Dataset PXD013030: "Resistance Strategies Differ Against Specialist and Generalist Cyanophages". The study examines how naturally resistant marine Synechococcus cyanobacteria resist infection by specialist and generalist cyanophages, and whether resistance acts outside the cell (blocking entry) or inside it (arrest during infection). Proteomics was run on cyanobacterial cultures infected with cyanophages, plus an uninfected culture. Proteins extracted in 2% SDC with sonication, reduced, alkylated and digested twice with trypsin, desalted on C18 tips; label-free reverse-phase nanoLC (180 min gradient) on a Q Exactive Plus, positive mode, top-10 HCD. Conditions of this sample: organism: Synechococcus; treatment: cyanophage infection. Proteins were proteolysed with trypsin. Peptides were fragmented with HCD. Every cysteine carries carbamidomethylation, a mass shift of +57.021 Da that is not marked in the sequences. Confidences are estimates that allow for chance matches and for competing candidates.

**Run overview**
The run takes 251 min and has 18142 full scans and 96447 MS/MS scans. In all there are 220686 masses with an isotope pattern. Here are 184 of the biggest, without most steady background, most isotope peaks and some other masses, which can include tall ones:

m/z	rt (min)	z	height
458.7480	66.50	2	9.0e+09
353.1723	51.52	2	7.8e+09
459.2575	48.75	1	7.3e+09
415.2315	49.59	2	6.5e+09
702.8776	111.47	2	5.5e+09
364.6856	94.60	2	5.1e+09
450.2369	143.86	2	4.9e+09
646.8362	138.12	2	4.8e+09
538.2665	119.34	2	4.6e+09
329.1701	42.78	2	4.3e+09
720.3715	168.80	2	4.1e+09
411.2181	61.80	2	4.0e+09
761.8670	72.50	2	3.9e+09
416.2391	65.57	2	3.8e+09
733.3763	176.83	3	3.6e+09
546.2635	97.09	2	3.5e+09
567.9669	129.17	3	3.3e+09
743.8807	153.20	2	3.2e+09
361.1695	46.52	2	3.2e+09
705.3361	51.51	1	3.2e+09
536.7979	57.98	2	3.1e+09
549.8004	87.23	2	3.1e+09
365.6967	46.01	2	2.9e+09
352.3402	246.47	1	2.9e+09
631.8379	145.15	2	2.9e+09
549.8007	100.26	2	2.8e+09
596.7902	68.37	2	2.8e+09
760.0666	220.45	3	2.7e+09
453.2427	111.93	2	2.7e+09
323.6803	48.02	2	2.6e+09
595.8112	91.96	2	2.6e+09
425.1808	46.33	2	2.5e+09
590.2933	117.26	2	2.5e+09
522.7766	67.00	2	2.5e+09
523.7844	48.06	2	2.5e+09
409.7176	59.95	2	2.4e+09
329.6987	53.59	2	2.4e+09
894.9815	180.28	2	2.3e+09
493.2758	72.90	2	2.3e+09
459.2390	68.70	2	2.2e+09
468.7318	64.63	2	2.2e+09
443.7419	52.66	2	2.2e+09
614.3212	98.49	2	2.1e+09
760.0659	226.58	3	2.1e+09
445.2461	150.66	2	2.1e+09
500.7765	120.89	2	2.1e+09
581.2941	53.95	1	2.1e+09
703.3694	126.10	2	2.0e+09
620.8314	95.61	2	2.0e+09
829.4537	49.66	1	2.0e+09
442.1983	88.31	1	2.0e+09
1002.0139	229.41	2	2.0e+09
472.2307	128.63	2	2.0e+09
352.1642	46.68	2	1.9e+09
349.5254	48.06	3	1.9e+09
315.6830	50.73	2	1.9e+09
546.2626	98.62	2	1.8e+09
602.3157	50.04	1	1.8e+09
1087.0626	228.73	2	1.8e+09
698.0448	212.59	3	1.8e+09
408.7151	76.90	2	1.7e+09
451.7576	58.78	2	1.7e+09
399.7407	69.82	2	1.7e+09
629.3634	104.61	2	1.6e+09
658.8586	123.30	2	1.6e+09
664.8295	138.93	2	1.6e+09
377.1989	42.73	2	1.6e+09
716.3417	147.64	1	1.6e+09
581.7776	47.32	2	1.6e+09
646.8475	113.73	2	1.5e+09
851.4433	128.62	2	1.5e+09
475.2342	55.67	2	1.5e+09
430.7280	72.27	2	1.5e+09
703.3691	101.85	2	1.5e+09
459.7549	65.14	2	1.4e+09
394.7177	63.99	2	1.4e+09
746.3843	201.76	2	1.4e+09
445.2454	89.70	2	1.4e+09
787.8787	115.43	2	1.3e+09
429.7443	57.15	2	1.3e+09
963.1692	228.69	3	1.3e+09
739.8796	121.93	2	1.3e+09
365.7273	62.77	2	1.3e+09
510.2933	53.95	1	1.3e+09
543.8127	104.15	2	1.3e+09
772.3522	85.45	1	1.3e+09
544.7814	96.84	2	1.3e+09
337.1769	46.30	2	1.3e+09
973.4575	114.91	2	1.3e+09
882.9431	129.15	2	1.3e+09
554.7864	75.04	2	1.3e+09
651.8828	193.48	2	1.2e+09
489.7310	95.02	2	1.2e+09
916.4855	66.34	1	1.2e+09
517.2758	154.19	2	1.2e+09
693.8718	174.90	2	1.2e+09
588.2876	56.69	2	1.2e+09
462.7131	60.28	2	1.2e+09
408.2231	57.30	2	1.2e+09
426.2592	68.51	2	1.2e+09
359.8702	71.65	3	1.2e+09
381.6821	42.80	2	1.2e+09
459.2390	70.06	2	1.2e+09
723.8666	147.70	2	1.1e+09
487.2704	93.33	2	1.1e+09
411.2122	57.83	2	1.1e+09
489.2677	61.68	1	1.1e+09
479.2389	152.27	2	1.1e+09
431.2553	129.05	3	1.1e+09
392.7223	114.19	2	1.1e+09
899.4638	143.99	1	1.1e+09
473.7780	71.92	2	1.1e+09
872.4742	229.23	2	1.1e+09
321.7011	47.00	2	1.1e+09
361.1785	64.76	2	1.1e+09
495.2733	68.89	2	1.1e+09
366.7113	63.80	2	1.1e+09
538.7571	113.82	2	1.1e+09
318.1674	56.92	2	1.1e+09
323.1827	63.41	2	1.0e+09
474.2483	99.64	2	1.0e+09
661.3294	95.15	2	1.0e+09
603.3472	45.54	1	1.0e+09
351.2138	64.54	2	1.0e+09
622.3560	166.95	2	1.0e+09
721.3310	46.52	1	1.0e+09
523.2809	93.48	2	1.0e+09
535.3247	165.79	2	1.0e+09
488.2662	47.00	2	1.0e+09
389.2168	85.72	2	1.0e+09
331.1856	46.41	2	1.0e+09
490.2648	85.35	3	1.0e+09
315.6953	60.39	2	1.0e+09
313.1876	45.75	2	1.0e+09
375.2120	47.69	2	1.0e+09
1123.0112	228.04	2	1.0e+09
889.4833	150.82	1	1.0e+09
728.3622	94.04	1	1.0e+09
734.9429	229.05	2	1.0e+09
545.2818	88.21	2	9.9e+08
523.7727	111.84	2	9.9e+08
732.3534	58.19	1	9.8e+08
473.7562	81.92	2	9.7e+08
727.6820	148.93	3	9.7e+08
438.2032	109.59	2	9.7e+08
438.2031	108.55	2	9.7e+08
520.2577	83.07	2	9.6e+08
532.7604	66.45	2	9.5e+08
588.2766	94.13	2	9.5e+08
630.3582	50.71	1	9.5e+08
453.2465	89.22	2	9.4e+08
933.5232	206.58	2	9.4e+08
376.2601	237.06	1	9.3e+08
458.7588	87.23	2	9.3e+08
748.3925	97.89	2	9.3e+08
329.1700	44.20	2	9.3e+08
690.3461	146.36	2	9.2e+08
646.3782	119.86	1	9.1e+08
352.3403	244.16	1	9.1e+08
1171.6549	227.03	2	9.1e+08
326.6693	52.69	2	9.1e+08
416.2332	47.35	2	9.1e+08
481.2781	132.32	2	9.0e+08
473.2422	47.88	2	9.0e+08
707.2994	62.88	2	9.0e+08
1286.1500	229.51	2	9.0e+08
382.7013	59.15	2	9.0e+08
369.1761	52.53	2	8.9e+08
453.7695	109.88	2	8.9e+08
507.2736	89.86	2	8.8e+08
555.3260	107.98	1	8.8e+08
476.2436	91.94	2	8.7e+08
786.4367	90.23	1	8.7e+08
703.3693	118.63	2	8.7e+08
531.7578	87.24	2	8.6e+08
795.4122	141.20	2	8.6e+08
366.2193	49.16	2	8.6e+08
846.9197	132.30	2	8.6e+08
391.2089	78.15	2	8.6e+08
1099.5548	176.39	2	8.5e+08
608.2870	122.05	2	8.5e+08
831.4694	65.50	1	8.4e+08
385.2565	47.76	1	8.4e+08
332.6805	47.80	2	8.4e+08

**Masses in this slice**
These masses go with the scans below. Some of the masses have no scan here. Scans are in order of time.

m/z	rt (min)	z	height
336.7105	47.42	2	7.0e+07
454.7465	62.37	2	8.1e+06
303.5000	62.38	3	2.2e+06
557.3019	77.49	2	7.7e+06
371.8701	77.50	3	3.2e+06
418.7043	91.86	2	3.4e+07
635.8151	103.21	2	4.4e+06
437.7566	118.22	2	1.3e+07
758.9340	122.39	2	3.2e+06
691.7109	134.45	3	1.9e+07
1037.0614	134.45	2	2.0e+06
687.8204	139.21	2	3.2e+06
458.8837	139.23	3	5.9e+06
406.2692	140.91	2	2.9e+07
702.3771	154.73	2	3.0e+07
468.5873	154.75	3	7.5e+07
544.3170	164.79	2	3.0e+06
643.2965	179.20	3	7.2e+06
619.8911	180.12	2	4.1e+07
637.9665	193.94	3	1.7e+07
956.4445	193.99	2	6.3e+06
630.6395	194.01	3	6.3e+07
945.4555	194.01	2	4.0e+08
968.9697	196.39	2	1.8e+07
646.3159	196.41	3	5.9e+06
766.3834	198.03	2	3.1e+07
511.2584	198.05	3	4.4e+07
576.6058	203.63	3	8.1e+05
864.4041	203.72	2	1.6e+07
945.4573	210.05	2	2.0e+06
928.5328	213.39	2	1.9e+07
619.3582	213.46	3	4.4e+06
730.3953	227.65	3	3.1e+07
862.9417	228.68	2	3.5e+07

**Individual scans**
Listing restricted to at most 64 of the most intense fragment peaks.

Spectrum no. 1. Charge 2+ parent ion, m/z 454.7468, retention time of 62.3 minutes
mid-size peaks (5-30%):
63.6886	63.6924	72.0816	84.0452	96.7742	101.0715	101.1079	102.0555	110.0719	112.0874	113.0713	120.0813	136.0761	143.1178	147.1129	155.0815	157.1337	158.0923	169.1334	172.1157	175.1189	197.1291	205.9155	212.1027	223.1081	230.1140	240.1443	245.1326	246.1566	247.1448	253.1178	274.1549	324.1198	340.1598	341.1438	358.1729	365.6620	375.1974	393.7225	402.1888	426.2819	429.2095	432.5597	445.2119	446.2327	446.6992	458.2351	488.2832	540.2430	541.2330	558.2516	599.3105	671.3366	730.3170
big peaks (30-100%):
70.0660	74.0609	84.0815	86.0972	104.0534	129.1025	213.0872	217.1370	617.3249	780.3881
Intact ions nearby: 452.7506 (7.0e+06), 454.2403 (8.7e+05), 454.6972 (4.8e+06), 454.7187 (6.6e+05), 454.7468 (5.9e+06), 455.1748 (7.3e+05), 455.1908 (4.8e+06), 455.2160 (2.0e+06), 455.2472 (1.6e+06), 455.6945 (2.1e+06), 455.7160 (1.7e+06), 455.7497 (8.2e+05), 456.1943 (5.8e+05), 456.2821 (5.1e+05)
Putative IDs: {"KYEIEAR": 0.99}
Peak annotations: 84.05 is Imm-E-H2O; 84.08 is Imm-K-NH3; 86.10 is Imm-L/I; 101.11 is a(1); 102.06 is Imm-E; 112.09 is Imm-R-NH3; 136.08 is Imm-Y; 158.09 is y(1)-NH3; 175.12 is y(1); 246.16 is y(2); 274.15 is b(2)-H2O; 358.17 is y(3)-NH3; 375.20 is y(3); 446.23 is parent-NH3++; 488.28 is y(4); 599.31 is y(5)-H2O; 617.32 is y(5); 780.39 is y(6)

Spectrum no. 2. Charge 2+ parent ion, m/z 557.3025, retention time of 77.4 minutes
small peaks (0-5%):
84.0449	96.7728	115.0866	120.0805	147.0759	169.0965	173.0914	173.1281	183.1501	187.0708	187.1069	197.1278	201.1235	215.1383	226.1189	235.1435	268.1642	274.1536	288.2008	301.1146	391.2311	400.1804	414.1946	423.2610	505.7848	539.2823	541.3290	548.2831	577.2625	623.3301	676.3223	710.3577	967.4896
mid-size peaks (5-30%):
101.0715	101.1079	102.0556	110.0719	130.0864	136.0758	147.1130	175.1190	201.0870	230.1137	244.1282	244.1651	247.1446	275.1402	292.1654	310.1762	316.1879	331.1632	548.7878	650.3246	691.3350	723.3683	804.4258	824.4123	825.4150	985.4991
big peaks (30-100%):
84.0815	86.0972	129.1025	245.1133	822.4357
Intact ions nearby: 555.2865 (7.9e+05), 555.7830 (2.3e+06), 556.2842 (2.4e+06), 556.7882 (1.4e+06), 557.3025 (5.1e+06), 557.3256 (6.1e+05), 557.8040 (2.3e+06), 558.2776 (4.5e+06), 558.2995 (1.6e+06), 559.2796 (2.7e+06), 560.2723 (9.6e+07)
Putative IDs: {"KYVGNELYK": 0.99}
Peak annotations: 84.04 is Imm-E-H2O; 84.08 is Imm-K-NH3; 86.10 is Imm-L/I; 101.11 is a(1); 102.06 is Imm-E; 129.10 is y(1)-H2O; 130.09 is y(1)-NH3; 136.08 is Imm-Y; 147.11 is y(1); 274.15 is b(2)-H2O; 275.14 is b(2)-NH3; 292.17 is b(2); 301.11 is internal GNE; 310.18 is y(2); 391.23 is b(3); 400.18 is internal VGNE; 423.26 is y(3); 548.79 is parent-NH3++; 691.34 is b(6); 723.37 is y(6); 804.43 is b(7); 822.44 is y(7); 967.49 is b(8); 985.50 is y(8)

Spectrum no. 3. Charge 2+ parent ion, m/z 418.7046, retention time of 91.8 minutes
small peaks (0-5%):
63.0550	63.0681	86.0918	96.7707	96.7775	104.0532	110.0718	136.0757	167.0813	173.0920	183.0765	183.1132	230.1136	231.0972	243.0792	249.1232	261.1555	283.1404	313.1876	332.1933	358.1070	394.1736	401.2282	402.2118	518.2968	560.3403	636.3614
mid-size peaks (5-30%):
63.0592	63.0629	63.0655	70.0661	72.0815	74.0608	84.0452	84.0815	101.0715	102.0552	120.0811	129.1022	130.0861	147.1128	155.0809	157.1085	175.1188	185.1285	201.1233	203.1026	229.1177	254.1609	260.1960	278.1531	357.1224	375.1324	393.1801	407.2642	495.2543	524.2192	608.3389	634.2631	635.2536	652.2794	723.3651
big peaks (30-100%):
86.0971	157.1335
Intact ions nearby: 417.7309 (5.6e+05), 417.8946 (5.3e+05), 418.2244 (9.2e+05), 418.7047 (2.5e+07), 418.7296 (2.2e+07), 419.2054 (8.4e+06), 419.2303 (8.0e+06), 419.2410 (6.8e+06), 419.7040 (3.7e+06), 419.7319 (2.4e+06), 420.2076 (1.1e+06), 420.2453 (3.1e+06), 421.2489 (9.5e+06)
Putative IDs: {"ALQMDMK": 0.98}
Peak annotations: 84.05 is Imm-Q-NH3; 84.08 is Imm-K-NH3; 86.10 is Imm-L/I; 101.07 is Imm-Q; 104.05 is Imm-M; 129.10 is y(1)-H2O; 130.09 is y(1)-NH3; 147.11 is y(1); 157.13 is a(2); 185.13 is b(2); 278.15 is y(2); 313.19 is b(3); 375.13 is internal QMD; 393.18 is y(3); 524.22 is y(4); 634.26 is y(5)-H2O; 635.25 is y(5)-NH3; 652.28 is y(5)

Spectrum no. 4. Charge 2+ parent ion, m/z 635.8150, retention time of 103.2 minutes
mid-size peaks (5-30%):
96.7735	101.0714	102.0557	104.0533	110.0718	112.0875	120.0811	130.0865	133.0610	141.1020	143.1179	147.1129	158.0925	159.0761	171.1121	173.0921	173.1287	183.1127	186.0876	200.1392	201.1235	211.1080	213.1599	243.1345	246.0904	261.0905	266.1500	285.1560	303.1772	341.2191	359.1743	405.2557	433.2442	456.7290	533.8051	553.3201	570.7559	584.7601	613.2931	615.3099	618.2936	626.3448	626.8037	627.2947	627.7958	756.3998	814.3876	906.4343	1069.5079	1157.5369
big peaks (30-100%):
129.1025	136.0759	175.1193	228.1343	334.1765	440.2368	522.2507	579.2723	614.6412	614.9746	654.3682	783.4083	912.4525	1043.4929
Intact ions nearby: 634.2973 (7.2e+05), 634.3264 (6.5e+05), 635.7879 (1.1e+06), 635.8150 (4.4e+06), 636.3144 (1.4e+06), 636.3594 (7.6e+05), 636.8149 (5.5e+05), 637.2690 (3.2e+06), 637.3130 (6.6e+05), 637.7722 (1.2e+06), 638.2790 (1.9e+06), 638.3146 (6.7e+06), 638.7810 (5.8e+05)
Putative IDs: {"LNMEETLHQR": 0.99}
Peak annotations: 101.07 is Imm-Q; 102.06 is Imm-E; 104.05 is Imm-M; 110.07 is Imm-H; 112.09 is Imm-R-NH3; 158.09 is y(1)-NH3; 175.12 is y(1); 200.14 is a(2); 211.11 is b(2)-NH3; 228.13 is b(2); 246.09 is internal NM; 261.09 is internal ME; 303.18 is y(2); 359.17 is b(3); 440.24 is y(3); 456.73 is y(7)++; 522.25 is y(8)++; 553.32 is y(4); 570.76 is y(9)-NH3++; 579.27 is y(9)++; 626.80 is parent-H2O++; 627.29 is parent-NH3++; 627.80 is parent-NH3++ isotope; 654.37 is y(5); 783.41 is y(6); 912.45 is y(7); 1043.49 is y(8); 1157.54 is y(9)

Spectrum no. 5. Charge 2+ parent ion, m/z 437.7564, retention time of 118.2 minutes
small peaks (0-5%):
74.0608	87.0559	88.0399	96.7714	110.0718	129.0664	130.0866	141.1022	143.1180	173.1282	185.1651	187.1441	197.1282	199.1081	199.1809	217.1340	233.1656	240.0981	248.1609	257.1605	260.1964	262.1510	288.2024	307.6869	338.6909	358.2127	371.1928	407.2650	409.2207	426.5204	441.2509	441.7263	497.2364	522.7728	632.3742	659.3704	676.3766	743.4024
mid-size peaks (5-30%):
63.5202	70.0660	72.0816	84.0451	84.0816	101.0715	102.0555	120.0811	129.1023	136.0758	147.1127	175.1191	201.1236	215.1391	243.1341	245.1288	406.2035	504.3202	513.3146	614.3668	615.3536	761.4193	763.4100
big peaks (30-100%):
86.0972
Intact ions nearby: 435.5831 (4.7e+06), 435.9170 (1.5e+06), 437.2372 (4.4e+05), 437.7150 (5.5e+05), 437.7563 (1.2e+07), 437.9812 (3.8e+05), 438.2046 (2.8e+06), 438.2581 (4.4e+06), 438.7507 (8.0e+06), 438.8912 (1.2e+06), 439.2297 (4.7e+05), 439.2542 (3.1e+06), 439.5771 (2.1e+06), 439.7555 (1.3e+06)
Putative IDs: {"LEQPFIK": 0.99}
Peak annotations: 70.07 is Imm-P; 84.05 is Imm-E-H2O; 84.08 is Imm-K-NH3; 86.10 is Imm-L/I; 101.07 is Imm-Q; 102.06 is Imm-E; 120.08 is Imm-F; 129.10 is y(1)-H2O; 130.09 is y(1)-NH3; 147.11 is y(1); 215.14 is a(2); 217.13 is internal PF-CO; 243.13 is b(2); 245.13 is internal PF; 260.20 is y(2); 358.21 is internal PFI; 371.19 is b(3); 407.27 is y(3); 504.32 is y(4); 615.35 is y(5)-NH3; 632.37 is y(5); 743.40 is y(6)-H2O; 761.42 is y(6)

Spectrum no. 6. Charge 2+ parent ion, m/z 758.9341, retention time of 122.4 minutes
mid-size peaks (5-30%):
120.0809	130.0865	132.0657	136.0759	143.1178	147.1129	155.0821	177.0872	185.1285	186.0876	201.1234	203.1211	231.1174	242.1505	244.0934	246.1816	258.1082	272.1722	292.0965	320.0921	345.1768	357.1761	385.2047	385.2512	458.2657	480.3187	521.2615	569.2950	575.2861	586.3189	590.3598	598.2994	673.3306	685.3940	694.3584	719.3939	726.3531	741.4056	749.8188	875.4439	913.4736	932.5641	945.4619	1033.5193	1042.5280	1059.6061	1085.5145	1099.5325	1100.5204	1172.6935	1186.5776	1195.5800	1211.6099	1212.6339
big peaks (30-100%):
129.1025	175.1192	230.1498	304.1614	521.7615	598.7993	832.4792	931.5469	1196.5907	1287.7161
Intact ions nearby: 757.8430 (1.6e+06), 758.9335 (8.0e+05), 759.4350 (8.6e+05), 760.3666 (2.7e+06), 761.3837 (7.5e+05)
Putative IDs: {"TKDLQVIEATATVK": 0.99}
Peak annotations: 129.10 is y(1)-H2O; 130.09 is y(1)-NH3; 147.11 is y(1); 230.15 is b(2); 246.18 is y(2); 345.18 is b(3); 357.18 is internal DLQ; 458.27 is b(4); 569.30 is b(5)-NH3; 586.32 is b(5); 685.39 is b(6); 719.39 is y(7); 832.48 is y(8); 931.55 is y(9); 1059.61 is y(10); 1172.69 is y(11); 1287.72 is y(12)

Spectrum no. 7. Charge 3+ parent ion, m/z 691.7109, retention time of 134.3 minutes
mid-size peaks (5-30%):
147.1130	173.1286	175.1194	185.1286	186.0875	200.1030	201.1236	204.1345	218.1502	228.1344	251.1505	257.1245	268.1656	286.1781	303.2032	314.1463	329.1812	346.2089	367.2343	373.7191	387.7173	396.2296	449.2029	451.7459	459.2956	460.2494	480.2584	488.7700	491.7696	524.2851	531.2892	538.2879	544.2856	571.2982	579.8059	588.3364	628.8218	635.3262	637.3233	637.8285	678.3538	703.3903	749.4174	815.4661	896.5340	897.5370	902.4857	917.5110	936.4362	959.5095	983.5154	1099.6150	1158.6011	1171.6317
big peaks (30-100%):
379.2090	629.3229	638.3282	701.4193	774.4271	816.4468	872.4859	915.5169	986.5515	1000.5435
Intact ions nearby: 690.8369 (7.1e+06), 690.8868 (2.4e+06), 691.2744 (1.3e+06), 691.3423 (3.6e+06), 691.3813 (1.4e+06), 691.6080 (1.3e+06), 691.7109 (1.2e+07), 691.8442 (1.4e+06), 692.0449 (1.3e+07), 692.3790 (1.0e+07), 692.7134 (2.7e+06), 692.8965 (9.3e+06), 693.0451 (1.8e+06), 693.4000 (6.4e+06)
Putative IDs: {"IHQPLGGAQGQAVDIEIQAK": 0.99}
Peak annotations: 147.11 is y(1); 186.09 is internal QG; 200.10 is internal AQ; 201.12 is y(2)-NH3; 218.15 is y(2); 228.13 is internal LGG; 251.15 is b(2); 257.12 is internal GAQ; 268.17 is internal PLG; 314.15 is internal QGQ; 329.18 is y(3)-NH3; 346.21 is y(3); 379.21 is b(3); 387.72 is b(8)++; 451.75 is b(9)++; 459.30 is y(4); 480.26 is b(10)++; 524.29 is internal PLGGAQ; 544.29 is b(11)++; 579.81 is b(12)++; 588.34 is y(5); 701.42 is y(6); 703.39 is b(7); 774.43 is b(8); 816.45 is y(7); 902.49 is b(9); 915.52 is y(8); 959.51 is b(10); 986.55 is y(9); 1158.60 is b(12); 1171.63 is y(11)

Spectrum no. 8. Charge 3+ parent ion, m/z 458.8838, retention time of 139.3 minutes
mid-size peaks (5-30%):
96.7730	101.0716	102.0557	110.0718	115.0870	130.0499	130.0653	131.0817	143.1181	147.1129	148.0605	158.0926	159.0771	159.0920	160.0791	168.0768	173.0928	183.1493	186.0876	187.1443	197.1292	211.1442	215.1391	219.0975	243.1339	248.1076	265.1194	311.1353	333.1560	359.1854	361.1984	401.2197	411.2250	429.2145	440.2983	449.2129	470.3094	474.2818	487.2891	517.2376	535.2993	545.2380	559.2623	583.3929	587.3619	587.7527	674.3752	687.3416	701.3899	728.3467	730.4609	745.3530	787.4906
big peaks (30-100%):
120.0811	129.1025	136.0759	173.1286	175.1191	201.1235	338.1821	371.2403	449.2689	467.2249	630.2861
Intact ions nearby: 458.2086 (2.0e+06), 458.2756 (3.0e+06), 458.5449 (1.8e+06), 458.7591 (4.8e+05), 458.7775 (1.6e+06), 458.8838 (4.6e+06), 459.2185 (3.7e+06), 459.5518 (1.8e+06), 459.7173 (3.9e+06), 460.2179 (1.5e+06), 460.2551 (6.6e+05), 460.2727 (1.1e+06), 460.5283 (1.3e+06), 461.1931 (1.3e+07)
Putative IDs: {"SLKDDWYEYR": 0.99}
Peak annotations: 102.06 is Imm-E; 136.08 is Imm-Y; 158.09 is y(1)-NH3; 159.09 is Imm-W; 173.13 is a(2); 175.12 is y(1); 201.12 is b(2); 338.18 is y(2); 449.21 is y(3)-H2O; 467.22 is y(3); 545.24 is internal KDDW; 630.29 is y(4); 745.35 is b(6)

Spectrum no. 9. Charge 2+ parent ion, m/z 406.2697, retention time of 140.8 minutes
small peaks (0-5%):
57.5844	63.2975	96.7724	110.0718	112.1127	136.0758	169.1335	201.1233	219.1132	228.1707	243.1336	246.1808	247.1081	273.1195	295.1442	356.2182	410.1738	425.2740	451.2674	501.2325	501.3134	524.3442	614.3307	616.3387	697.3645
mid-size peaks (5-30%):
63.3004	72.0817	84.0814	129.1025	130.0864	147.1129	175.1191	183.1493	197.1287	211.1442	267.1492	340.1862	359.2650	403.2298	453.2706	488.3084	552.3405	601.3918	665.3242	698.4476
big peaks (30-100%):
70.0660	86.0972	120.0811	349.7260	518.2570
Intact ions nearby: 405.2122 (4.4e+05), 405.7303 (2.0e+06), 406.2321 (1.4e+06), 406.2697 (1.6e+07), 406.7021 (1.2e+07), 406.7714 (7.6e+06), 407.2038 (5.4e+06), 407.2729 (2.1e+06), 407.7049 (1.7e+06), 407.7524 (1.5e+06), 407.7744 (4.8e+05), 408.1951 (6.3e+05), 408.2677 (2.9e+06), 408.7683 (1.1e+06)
Putative IDs: unknown

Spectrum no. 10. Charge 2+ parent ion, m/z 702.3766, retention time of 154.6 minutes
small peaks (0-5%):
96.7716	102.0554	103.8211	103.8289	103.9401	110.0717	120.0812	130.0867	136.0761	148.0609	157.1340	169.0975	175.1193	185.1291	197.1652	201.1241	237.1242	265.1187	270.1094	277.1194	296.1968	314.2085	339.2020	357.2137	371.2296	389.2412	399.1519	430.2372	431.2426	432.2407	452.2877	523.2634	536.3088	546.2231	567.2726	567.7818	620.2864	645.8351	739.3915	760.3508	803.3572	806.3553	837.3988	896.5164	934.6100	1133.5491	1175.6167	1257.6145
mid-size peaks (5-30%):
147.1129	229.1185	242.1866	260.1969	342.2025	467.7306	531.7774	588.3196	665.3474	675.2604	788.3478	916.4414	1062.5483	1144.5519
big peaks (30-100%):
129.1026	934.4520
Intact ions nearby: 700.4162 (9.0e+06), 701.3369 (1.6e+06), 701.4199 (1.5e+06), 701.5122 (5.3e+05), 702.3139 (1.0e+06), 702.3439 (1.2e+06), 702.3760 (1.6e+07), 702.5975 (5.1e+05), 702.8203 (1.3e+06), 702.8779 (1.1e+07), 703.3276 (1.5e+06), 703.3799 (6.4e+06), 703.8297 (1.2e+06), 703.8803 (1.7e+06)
Putative IDs: {"LDLKPGDEFEIK": 0.99}
Peak annotations: 102.06 is Imm-E; 120.08 is Imm-F; 129.10 is y(1)-H2O; 130.09 is y(1)-NH3; 147.11 is y(1); 201.12 is a(2); 229.12 is b(2); 242.19 is y(2)-H2O; 260.20 is y(2); 270.11 is internal PGD; 277.12 is internal EF; 314.21 is a(3); 342.20 is b(3); 357.21 is internal DLK; 371.23 is y(3)-H2O; 389.24 is y(3); 399.15 is internal PGDE; 452.29 is b(4)-H2O; 467.73 is y(8)++; 523.26 is y(9)-NH3++; 531.78 is y(9)++; 536.31 is y(4); 546.22 is internal PGDEF; 588.32 is y(10)++; 645.84 is y(11)++; 665.35 is y(5); 675.26 is internal PGDEFE; 739.39 is b(7); 837.40 is y(7); 916.44 is y(8)-H2O; 934.45 is y(8); 1062.55 is y(9); 1144.55 is b(10)

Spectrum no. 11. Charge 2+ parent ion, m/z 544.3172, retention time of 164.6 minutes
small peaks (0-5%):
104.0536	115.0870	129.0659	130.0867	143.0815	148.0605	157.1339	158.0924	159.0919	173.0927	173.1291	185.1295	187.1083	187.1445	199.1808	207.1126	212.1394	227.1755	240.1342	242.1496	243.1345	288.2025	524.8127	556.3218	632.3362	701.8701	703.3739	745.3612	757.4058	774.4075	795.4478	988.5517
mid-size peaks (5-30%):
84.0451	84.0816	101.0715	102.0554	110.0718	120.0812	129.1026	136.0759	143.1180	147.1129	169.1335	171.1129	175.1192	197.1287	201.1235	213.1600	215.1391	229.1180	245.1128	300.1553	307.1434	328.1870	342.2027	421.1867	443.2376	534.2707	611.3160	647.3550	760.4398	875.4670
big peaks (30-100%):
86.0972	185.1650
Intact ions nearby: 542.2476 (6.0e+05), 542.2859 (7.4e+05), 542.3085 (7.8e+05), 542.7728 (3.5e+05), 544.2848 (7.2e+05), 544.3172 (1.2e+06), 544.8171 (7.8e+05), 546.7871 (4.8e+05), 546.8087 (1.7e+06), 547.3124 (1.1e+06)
Putative IDs: {"VLDILLNCK": 0.99}
Peak annotations: 84.08 is Imm-K-NH3; 86.10 is Imm-L/I; 129.10 is y(1)-H2O; 130.09 is y(1)-NH3; 147.11 is y(1); 185.17 is a(2); 199.18 is internal IL-CO; 201.12 is internal LD-CO; 213.16 is b(2); 227.18 is internal IL; 229.12 is internal LD; 307.14 is y(2); 328.19 is b(3); 342.20 is internal LDI; 421.19 is y(3); 534.27 is y(4); 647.36 is y(5); 760.44 is y(6); 875.47 is y(7); 988.55 is y(8)

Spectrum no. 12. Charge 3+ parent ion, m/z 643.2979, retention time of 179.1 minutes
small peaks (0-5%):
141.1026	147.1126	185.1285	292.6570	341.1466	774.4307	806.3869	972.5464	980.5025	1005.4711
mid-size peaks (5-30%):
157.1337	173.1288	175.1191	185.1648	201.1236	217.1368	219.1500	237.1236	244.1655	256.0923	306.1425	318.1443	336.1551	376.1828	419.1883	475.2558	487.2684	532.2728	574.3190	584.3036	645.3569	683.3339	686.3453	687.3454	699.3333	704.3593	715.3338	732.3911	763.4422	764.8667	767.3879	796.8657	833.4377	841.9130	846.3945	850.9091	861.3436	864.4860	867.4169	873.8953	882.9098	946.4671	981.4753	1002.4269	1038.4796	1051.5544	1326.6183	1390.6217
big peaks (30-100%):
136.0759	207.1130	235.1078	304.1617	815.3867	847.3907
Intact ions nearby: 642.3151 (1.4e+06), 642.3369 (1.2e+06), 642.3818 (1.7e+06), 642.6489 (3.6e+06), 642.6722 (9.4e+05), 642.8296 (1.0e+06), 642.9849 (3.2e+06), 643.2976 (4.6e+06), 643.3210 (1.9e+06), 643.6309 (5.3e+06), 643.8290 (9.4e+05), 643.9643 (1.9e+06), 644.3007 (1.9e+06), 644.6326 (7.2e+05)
Putative IDs: {"YATYAM(+15.99)LAGDTSILDER, carrying a sodium ion in place of a proton (+21.982 Da) at an undetermined site": 0.90}
Peak annotations: 136.08 is Imm-Y; 157.13 is internal LA-CO; 173.13 is internal SI-CO; 175.12 is y(1); 185.13 is internal LA; 201.12 is internal SI; 207.11 is a(2); 235.11 is b(2); 304.16 is y(2); 318.14 is b(3)-H2O; 336.16 is b(3); 419.19 is y(3); 532.27 is y(4); 645.36 is y(5); 683.33 is y(13)-CH4SO++; 715.33 is y(13)++; 732.39 is y(6); 764.87 is y(14)-CH4SO++; 796.87 is y(14)++; 815.39 is y(15)-CH4SO++; 833.44 is y(7); 847.39 is y(15)++; 850.91 is y(16)-CH4SO++; 873.90 is y(16)-H2O++; 882.91 is y(16)++

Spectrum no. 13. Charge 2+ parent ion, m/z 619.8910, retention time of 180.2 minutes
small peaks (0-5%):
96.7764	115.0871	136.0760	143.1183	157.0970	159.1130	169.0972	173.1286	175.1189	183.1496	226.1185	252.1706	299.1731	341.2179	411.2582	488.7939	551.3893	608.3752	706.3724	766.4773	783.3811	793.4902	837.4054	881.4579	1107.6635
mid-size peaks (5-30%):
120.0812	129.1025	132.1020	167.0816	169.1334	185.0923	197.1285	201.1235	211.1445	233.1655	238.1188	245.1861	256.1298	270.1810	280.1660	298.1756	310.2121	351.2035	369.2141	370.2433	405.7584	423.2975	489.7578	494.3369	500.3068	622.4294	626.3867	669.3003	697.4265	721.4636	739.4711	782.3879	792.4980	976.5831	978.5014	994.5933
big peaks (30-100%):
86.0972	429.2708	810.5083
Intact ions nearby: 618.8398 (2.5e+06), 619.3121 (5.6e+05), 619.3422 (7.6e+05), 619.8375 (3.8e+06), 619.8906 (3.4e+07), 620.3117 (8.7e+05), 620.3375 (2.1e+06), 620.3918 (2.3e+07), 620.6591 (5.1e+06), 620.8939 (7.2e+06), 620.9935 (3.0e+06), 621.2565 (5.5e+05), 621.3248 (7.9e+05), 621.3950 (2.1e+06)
Putative IDs: {"STKPLVIAPSIL": 0.85}
Peak annotations: 86.10 is Imm-L/I; 132.10 is y(1); 157.10 is internal PS-CO; 167.08 is internal PS-H2O; 169.10 is internal AP; 173.13 is internal SI-CO; 183.15 is internal PL-CO; 185.09 is internal PS; 201.12 is internal SI; 211.14 is internal PL; 238.12 is internal APS-H2O; 245.19 is y(2); 256.13 is internal APS; 280.17 is internal PSI-H2O; 298.18 is internal PSI; 299.17 is b(3)-H2O; 310.21 is internal PLV; 369.21 is internal IAPS; 370.24 is b(7)++; 405.76 is b(8)++; 411.26 is y(4)-H2O; 423.30 is internal PLVI; 429.27 is y(4); 488.79 is b(10)-H2O++; 494.34 is internal PLVIA; 500.31 is y(5); 608.38 is b(6)-H2O; 626.39 is b(6); 721.46 is b(7)-H2O; 739.47 is b(7); 792.50 is b(8)-H2O; 810.51 is b(8); 976.58 is b(10)-H2O; 994.59 is b(10)

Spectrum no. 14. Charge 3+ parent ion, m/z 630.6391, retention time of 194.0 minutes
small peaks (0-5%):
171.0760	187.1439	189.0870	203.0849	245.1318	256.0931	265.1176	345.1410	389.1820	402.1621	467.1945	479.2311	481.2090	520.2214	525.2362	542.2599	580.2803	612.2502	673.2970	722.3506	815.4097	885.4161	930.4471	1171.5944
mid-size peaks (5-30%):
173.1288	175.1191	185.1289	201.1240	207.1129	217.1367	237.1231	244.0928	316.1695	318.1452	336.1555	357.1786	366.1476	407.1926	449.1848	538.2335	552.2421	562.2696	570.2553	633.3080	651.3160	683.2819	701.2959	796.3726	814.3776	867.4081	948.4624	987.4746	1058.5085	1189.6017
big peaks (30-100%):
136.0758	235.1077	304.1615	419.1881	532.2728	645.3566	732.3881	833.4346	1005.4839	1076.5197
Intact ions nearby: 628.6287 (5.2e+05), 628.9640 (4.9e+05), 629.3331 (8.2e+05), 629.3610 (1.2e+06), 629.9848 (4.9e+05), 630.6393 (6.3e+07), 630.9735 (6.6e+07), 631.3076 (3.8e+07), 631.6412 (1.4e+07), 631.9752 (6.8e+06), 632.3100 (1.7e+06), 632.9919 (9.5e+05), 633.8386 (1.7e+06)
Against scan 12, the neutral mass is about 37.98 Da lighter. Shared peaks include scan 12's b(3), y(1), y(2), y(3), y(4), y(5), y(6) and y(7).
Putative IDs: {"YATYAMLAGDTSILDER": 0.99}
Peak annotations: 136.08 is Imm-Y; 171.08 is internal TS-H2O; 173.13 is internal SI-CO; 175.12 is y(1); 185.13 is internal LA; 189.09 is internal TS; 201.12 is internal SI; 203.08 is internal AM; 207.11 is a(2); 217.14 is internal ML-CO; 235.11 is b(2); 237.12 is internal TY-CO; 244.09 is internal AGD; 245.13 is internal ML; 265.12 is internal TY; 304.16 is y(2); 316.17 is internal AML; 318.15 is b(3)-H2O; 336.16 is b(3); 345.14 is internal AGDT; 357.18 is internal LAGD; 366.15 is internal YAM; 402.16 is y(3)-NH3; 407.19 is internal ATYA; 419.19 is y(3); 467.19 is internal TYAM; 479.23 is internal YAML; 481.21 is b(4)-H2O; 532.27 is y(4); 542.26 is a(5); 552.24 is b(5)-H2O; 570.26 is b(5); 645.36 is y(5); 673.30 is a(6); 683.28 is b(6)-H2O; 701.30 is b(6); 732.39 is y(6); 796.37 is b(7)-H2O; 814.38 is b(7); 833.43 is y(7); 867.41 is b(8)-H2O; 885.42 is b(8); 930.45 is y(8)-H2O; 948.46 is y(8); 987.47 is y(9)-H2O; 1005.48 is y(9); 1058.51 is y(10)-H2O; 1076.52 is y(10); 1171.59 is y(11)-H2O; 1189.60 is y(11)

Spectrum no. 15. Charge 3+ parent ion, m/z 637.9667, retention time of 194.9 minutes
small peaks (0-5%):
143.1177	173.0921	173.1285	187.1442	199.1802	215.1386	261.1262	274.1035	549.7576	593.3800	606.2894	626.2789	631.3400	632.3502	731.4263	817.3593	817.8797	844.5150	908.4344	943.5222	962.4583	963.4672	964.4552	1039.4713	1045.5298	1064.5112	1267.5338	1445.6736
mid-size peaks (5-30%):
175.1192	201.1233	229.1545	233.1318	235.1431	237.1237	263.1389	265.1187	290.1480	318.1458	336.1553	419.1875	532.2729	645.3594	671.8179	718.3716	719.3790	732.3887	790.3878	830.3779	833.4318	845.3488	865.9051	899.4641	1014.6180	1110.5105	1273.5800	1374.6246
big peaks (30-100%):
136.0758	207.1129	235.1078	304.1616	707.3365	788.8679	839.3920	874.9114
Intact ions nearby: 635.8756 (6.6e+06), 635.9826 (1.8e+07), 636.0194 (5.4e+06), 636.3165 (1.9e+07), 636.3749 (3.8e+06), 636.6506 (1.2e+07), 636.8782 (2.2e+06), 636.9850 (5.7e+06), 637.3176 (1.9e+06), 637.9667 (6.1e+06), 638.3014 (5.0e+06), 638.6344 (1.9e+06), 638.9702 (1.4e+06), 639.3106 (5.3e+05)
Against scan 12, the neutral mass is about 15.99 Da lighter. The peaks in common include scan 12's b(3), y(1), y(2), y(3), y(4), y(5), y(6) and y(7). Moved by the same mass, divided by the ion's charge: scan 12's y(13)++ to 707.34, y(14)++ to 788.87, y(15)++ to 839.39, y(16)++ to 874.91.
Putative IDs: {"YATYAMLAGDTSILDER plus a sodium ion in place of a proton (+21.982 Da), site not determined": 0.90}
Peak annotations: 136.08 is Imm-Y; 173.09 is internal AT; 173.13 is internal SI-CO; 175.12 is y(1); 201.12 is internal SI; 207.11 is a(2); 235.11 is b(2); 237.12 is internal TY-CO; 265.12 is internal TY; 304.16 is y(2); 318.15 is b(3)-H2O; 336.16 is b(3); 419.19 is y(3); 532.27 is y(4); 549.76 is y(10)++; 645.36 is y(5); 671.82 is y(12)++; 707.34 is y(13)++; 732.39 is y(6); 788.87 is y(14)++; 833.43 is y(7); 839.39 is y(15)++; 865.91 is y(16)-H2O++; 874.91 is y(16)++; 1267.53 is b(12)

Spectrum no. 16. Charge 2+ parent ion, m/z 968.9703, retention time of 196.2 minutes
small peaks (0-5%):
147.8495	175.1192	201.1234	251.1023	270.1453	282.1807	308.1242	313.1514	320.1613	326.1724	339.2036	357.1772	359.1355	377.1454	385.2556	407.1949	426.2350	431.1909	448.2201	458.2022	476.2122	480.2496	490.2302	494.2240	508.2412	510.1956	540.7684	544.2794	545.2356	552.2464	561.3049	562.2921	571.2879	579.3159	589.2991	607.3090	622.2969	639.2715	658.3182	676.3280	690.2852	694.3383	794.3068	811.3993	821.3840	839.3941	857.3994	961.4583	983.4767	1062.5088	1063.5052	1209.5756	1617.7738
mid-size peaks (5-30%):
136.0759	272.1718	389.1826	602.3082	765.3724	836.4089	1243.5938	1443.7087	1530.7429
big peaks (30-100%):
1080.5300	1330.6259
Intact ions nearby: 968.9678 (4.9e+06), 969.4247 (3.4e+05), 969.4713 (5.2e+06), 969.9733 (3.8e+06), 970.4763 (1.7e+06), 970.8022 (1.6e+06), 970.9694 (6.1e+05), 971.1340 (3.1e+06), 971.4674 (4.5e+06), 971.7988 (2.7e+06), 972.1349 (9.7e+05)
Putative IDs: unknown

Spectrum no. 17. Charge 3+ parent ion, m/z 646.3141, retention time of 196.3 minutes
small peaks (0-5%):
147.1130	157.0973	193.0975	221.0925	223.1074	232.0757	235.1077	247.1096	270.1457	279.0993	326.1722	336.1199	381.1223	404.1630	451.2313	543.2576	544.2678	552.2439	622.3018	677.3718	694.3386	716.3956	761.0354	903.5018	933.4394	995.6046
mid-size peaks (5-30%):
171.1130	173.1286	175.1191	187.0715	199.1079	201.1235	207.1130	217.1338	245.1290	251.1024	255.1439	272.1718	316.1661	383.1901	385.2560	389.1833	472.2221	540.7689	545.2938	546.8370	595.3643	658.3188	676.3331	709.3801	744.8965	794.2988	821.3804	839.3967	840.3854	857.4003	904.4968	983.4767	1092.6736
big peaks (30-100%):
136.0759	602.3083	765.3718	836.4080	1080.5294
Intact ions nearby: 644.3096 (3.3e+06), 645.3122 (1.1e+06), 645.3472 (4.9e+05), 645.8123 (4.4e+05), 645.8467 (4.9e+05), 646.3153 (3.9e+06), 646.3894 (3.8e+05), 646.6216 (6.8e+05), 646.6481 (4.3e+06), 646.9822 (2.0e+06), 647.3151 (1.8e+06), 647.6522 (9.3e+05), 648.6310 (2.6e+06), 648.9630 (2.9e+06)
Putative IDs: no reliable match

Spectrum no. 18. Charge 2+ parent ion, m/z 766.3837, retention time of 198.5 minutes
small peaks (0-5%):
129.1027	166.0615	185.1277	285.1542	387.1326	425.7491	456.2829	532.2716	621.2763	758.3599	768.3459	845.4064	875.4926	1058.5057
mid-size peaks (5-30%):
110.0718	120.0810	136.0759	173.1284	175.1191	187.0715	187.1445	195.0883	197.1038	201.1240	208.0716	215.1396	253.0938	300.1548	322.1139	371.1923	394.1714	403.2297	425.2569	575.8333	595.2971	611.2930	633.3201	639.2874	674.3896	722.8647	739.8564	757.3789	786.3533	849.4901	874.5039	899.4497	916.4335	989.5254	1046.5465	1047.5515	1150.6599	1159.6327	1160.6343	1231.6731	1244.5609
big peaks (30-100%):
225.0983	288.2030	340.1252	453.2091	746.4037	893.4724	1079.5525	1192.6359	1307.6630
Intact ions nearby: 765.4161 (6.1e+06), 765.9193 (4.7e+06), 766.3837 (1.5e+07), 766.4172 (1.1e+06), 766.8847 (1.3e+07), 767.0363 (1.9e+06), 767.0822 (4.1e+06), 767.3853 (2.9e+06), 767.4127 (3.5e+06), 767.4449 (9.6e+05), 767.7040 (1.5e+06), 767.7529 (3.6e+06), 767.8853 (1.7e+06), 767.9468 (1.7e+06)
Putative IDs: {"SHDLWFLTEDIR": 0.99}
Peak annotations: 110.07 is Imm-H; 120.08 is Imm-F; 175.12 is y(1); 187.14 is internal LT-CO; 197.10 is a(2); 215.14 is internal LT; 225.10 is b(2); 253.09 is internal HD; 288.20 is y(2); 322.11 is b(3)-H2O; 340.13 is b(3); 403.23 is y(3); 453.21 is b(4); 532.27 is y(4); 611.29 is a(5); 621.28 is b(5)-H2O; 633.32 is y(5); 639.29 is b(5); 722.86 is y(11)++; 746.40 is y(6); 757.38 is parent-H2O++; 758.36 is a(6); 768.35 is b(6)-H2O; 786.35 is b(6); 893.47 is y(7); 1079.55 is y(8); 1192.64 is y(9); 1244.56 is b(10); 1307.66 is y(10)

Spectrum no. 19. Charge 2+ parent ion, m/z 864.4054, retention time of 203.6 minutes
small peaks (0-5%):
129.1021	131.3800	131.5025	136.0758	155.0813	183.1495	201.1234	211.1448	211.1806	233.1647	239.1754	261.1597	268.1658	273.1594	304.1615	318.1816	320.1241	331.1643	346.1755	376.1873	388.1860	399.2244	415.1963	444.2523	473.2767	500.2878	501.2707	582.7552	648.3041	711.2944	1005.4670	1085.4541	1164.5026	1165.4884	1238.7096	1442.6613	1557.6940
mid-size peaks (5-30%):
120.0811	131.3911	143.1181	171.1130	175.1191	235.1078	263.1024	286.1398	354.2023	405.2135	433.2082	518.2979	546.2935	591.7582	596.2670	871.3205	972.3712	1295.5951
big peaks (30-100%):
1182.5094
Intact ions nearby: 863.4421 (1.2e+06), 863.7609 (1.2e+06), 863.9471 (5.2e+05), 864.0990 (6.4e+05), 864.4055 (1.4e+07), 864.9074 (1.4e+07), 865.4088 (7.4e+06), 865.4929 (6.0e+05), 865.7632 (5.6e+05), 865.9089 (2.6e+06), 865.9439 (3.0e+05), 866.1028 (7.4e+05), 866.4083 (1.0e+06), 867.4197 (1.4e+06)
Putative IDs: {"GIDFLPLTCDYEER": 0.99}
Peak annotations: 120.08 is Imm-F; 136.08 is Imm-Y; 143.12 is a(2); 171.11 is b(2); 175.12 is y(1); 183.15 is internal LP-CO; 211.14 is internal LP; 233.16 is internal FL-CO; 235.11 is internal DF-CO; 261.16 is internal FL; 263.10 is internal DF; 286.14 is b(3); 304.16 is y(2); 376.19 is internal IDF; 405.21 is a(4); 415.20 is b(4)-H2O; 433.21 is b(4); 518.30 is a(5); 546.29 is b(5); 582.76 is y(9)-H2O++; 591.76 is y(9)++; 596.27 is y(4); 648.30 is y(10)++; 711.29 is y(5); 871.32 is y(6); 972.37 is y(7); 1085.45 is y(8); 1164.50 is y(9)-H2O; 1165.49 is y(9)-NH3; 1182.51 is y(9); 1295.60 is b(11); 1442.66 is y(11); 1557.69 is y(12)

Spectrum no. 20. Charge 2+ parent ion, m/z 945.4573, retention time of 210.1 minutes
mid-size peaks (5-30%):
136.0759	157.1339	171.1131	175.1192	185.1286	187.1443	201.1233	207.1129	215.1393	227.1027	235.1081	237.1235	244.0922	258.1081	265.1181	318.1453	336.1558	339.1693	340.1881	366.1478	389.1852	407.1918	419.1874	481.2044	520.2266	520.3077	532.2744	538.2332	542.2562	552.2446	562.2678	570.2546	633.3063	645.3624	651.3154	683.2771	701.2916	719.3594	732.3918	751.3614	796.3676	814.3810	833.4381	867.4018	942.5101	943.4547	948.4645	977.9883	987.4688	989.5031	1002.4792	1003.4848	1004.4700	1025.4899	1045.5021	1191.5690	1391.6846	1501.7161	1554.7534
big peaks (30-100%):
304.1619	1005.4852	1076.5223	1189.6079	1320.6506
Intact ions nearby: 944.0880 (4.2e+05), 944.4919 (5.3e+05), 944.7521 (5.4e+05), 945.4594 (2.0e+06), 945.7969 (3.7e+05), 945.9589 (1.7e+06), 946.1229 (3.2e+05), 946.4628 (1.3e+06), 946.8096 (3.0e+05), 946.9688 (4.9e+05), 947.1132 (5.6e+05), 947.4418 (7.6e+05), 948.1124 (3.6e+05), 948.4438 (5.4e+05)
Same neutral mass as scan 14, in a different charge state, but 16 min later. The peaks in common include scan 14's y(4), y(5), y(6), y(7), y(8), y(9), y(10) and y(11).
Putative IDs: {"YATYAMLAGDTSILDER": 0.99}
Peak annotations: 136.08 is Imm-Y; 157.13 is internal LA-CO; 175.12 is y(1); 185.13 is internal LA; 201.12 is internal SI; 207.11 is a(2); 235.11 is b(2); 237.12 is internal TY-CO; 244.09 is internal AGD; 265.12 is internal TY; 304.16 is y(2); 318.15 is b(3)-H2O; 336.16 is b(3); 366.15 is internal YAM; 407.19 is internal ATYA; 419.19 is y(3); 481.20 is b(4)-H2O; 532.27 is y(4); 552.24 is b(5)-H2O; 570.25 is b(5); 645.36 is y(5); 701.29 is b(6); 732.39 is y(6); 796.37 is b(7)-H2O; 814.38 is b(7); 833.44 is y(7); 867.40 is b(8)-H2O; 948.46 is y(8); 987.47 is y(9)-H2O; 1005.49 is y(9); 1076.52 is y(10); 1189.61 is y(11); 1320.65 is y(12); 1391.68 is y(13); 1554.75 is y(14)

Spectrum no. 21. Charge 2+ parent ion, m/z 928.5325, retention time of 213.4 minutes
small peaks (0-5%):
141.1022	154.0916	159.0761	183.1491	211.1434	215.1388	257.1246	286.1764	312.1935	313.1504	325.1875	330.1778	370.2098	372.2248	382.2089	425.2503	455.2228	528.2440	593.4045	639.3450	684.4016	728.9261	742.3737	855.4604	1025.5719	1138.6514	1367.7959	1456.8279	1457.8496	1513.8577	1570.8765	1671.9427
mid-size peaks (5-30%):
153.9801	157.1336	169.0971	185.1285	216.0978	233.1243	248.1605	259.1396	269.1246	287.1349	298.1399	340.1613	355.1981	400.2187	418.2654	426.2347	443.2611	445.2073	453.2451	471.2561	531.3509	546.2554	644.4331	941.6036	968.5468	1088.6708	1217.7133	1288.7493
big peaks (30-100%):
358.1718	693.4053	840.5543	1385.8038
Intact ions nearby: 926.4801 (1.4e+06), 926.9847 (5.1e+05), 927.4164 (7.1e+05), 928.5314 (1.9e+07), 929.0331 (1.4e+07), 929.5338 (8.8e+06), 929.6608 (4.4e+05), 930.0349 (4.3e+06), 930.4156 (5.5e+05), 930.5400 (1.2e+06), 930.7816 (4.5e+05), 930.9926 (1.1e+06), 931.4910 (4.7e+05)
Putative IDs: {"AITGGAPAEFTPVLLGITK": 0.99}
Peak annotations: 141.10 is internal AP-CO; 157.13 is a(2); 159.08 is internal TG; 169.10 is internal AP; 185.13 is b(2); 215.14 is internal IT; 216.10 is internal TGG; 248.16 is y(2); 286.18 is b(3); 287.13 is internal TGGA; 298.14 is internal PAE; 325.19 is b(4)-H2O; 372.22 is a(5); 382.21 is b(5)-H2O; 400.22 is b(5); 418.27 is y(4); 443.26 is a(6); 445.21 is internal PAEF; 453.25 is b(6)-H2O; 471.26 is b(6); 531.35 is y(5); 546.26 is internal PAEFT; 593.40 is internal PVLLGI; 639.35 is b(8); 644.43 is y(6); 684.40 is y(13)-H2O++; 693.41 is y(13)++; 728.93 is y(14)++; 840.55 is y(8); 941.60 is y(9); 1088.67 is y(10); 1217.71 is y(11); 1288.75 is y(12); 1367.80 is y(13)-H2O; 1385.80 is y(13); 1456.83 is y(14); 1513.86 is y(15); 1570.88 is y(16); 1671.94 is y(17)

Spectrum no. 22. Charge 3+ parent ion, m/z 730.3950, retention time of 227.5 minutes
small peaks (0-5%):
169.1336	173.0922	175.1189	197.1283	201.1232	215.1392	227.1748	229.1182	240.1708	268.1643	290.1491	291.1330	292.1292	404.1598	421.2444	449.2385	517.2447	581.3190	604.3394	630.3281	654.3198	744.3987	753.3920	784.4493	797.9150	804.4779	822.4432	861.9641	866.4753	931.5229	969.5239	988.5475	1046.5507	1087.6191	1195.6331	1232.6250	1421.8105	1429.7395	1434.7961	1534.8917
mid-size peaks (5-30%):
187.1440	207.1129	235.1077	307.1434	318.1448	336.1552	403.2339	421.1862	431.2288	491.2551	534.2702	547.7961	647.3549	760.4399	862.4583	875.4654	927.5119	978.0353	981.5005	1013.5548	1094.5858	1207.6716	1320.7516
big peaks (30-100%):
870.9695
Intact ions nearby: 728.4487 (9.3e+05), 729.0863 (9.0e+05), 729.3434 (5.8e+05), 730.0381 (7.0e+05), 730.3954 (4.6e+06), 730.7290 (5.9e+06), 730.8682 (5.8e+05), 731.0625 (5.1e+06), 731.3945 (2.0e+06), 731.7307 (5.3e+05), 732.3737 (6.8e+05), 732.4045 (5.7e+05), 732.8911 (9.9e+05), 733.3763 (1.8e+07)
Relative to scan 11, this peptide measures about 1101.54 Da heavier. Recurring here: that scan's y(2), y(3), y(4), y(5), y(6), y(7) and y(8). Moved by the same mass: scan 11's b(3) to 1429.74 (b(13) here).
Putative IDs: {"YATIPGVREDVLDILLNCK": 0.99}
Peak annotations: 173.09 is internal AT; 187.14 is internal TI-CO; 197.13 is internal TI-H2O; 201.12 is internal LD-CO; 207.11 is a(2); 215.14 is internal TI; 227.17 is internal IL; 229.12 is internal LD; 235.11 is b(2); 268.16 is internal IPG; 307.14 is y(2); 318.14 is b(3)-H2O; 336.16 is b(3); 404.16 is y(3)-NH3; 421.19 is y(3); 421.24 is a(4); 431.23 is b(4)-H2O; 449.24 is b(4); 517.24 is y(4)-NH3; 534.27 is y(4); 630.33 is y(5)-NH3; 647.35 is y(5); 654.32 is internal PGVRED; 744.40 is y(12)++; 760.44 is y(6); 822.44 is y(14)++; 861.96 is y(15)-H2O++; 862.46 is y(15)-NH3++; 870.97 is y(15)++; 875.47 is y(7); 927.51 is y(16)++; 969.52 is b(9)-H2O; 978.04 is y(17)++; 988.55 is y(8); 1013.55 is y(18)++; 1087.62 is y(9); 1429.74 is b(13)

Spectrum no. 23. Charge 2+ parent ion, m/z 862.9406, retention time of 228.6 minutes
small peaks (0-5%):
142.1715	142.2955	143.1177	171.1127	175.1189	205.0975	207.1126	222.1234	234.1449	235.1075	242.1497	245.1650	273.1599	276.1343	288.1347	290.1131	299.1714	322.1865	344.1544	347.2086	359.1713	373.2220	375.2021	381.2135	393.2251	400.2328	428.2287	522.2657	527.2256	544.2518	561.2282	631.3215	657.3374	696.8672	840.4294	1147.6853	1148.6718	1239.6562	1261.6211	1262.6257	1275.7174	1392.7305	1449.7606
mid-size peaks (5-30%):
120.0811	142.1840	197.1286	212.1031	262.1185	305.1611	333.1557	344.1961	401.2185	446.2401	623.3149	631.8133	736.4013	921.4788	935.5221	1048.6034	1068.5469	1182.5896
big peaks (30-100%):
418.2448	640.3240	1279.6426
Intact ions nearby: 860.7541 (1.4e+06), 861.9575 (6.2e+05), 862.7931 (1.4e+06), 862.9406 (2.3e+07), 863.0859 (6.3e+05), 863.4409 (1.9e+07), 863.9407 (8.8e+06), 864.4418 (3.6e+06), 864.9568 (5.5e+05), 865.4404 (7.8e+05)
Putative IDs: {"AGFGLPNFGQLTEAFR": 0.99}
Peak annotations: 120.08 is Imm-F; 143.12 is internal GL-CO; 171.11 is internal GL; 175.12 is y(1); 205.10 is internal GF; 212.10 is internal PN; 242.15 is internal QL; 262.12 is internal NF; 276.13 is b(3); 299.17 is internal GQL; 305.16 is y(2)-NH3; 322.19 is y(2); 333.16 is b(4); 359.17 is internal PNF; 375.20 is internal GFGL; 393.23 is y(3); 418.24 is a(5); 428.23 is b(5)-H2O; 446.24 is b(5); 522.27 is y(4); 544.25 is internal PNFGQ; 623.31 is y(5); 631.32 is y(11)-H2O++; 631.81 is y(11)-NH3++; 640.32 is y(11)++; 657.34 is b(7); 696.87 is y(12)++; 736.40 is y(6); 921.48 is y(8); 1068.55 is y(9); 1182.59 is y(10); 1261.62 is y(11)-H2O; 1262.63 is y(11)-NH3; 1279.64 is y(11); 1392.73 is y(12); 1449.76 is y(13)

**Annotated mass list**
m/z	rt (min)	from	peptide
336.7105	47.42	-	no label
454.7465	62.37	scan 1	KYEIEAR
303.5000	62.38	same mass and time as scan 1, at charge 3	KYEIEAR
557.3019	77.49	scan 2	KYVGNELYK
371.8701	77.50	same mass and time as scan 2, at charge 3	KYVGNELYK
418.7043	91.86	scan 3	ALQMDMK
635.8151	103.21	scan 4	LNMEETLHQR
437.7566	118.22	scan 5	LEQPFIK
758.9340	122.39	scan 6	TKDLQVIEATATVK
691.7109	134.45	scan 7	IHQPLGGAQGQAVDIEIQAK
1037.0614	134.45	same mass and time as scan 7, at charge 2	IHQPLGGAQGQAVDIEIQAK
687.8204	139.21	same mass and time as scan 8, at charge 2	SLKDDWYEYR
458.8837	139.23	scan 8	SLKDDWYEYR
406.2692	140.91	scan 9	no label
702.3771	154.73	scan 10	LDLKPGDEFEIK
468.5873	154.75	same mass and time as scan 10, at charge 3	LDLKPGDEFEIK
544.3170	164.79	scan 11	VLDILLNCK
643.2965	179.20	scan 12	YATYAM(+15.99)LAGDTSILDER, carrying a sodium ion in place of a proton (+21.982 Da) at an undetermined site
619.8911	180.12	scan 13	STKPLVIAPSIL
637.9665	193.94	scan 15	YATYAMLAGDTSILDER + a sodium ion in place of a proton (+21.982 Da) (site open)
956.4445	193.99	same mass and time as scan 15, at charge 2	YATYAMLAGDTSILDER and a sodium ion in place of a proton (+21.982 Da), position not fixed by the fragments
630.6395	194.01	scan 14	YATYAMLAGDTSILDER
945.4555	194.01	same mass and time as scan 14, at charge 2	YATYAMLAGDTSILDER
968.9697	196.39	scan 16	no label
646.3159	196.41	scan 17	no label
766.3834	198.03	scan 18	SHDLWFLTEDIR
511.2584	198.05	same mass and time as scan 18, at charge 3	SHDLWFLTEDIR
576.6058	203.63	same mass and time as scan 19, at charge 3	GIDFLPLTCDYEER
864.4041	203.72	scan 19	GIDFLPLTCDYEER
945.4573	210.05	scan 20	YATYAMLAGDTSILDER
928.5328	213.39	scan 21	AITGGAPAEFTPVLLGITK
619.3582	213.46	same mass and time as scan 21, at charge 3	AITGGAPAEFTPVLLGITK
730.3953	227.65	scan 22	YATIPGVREDVLDILLNCK
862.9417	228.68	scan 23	AGFGLPNFGQLTEAFR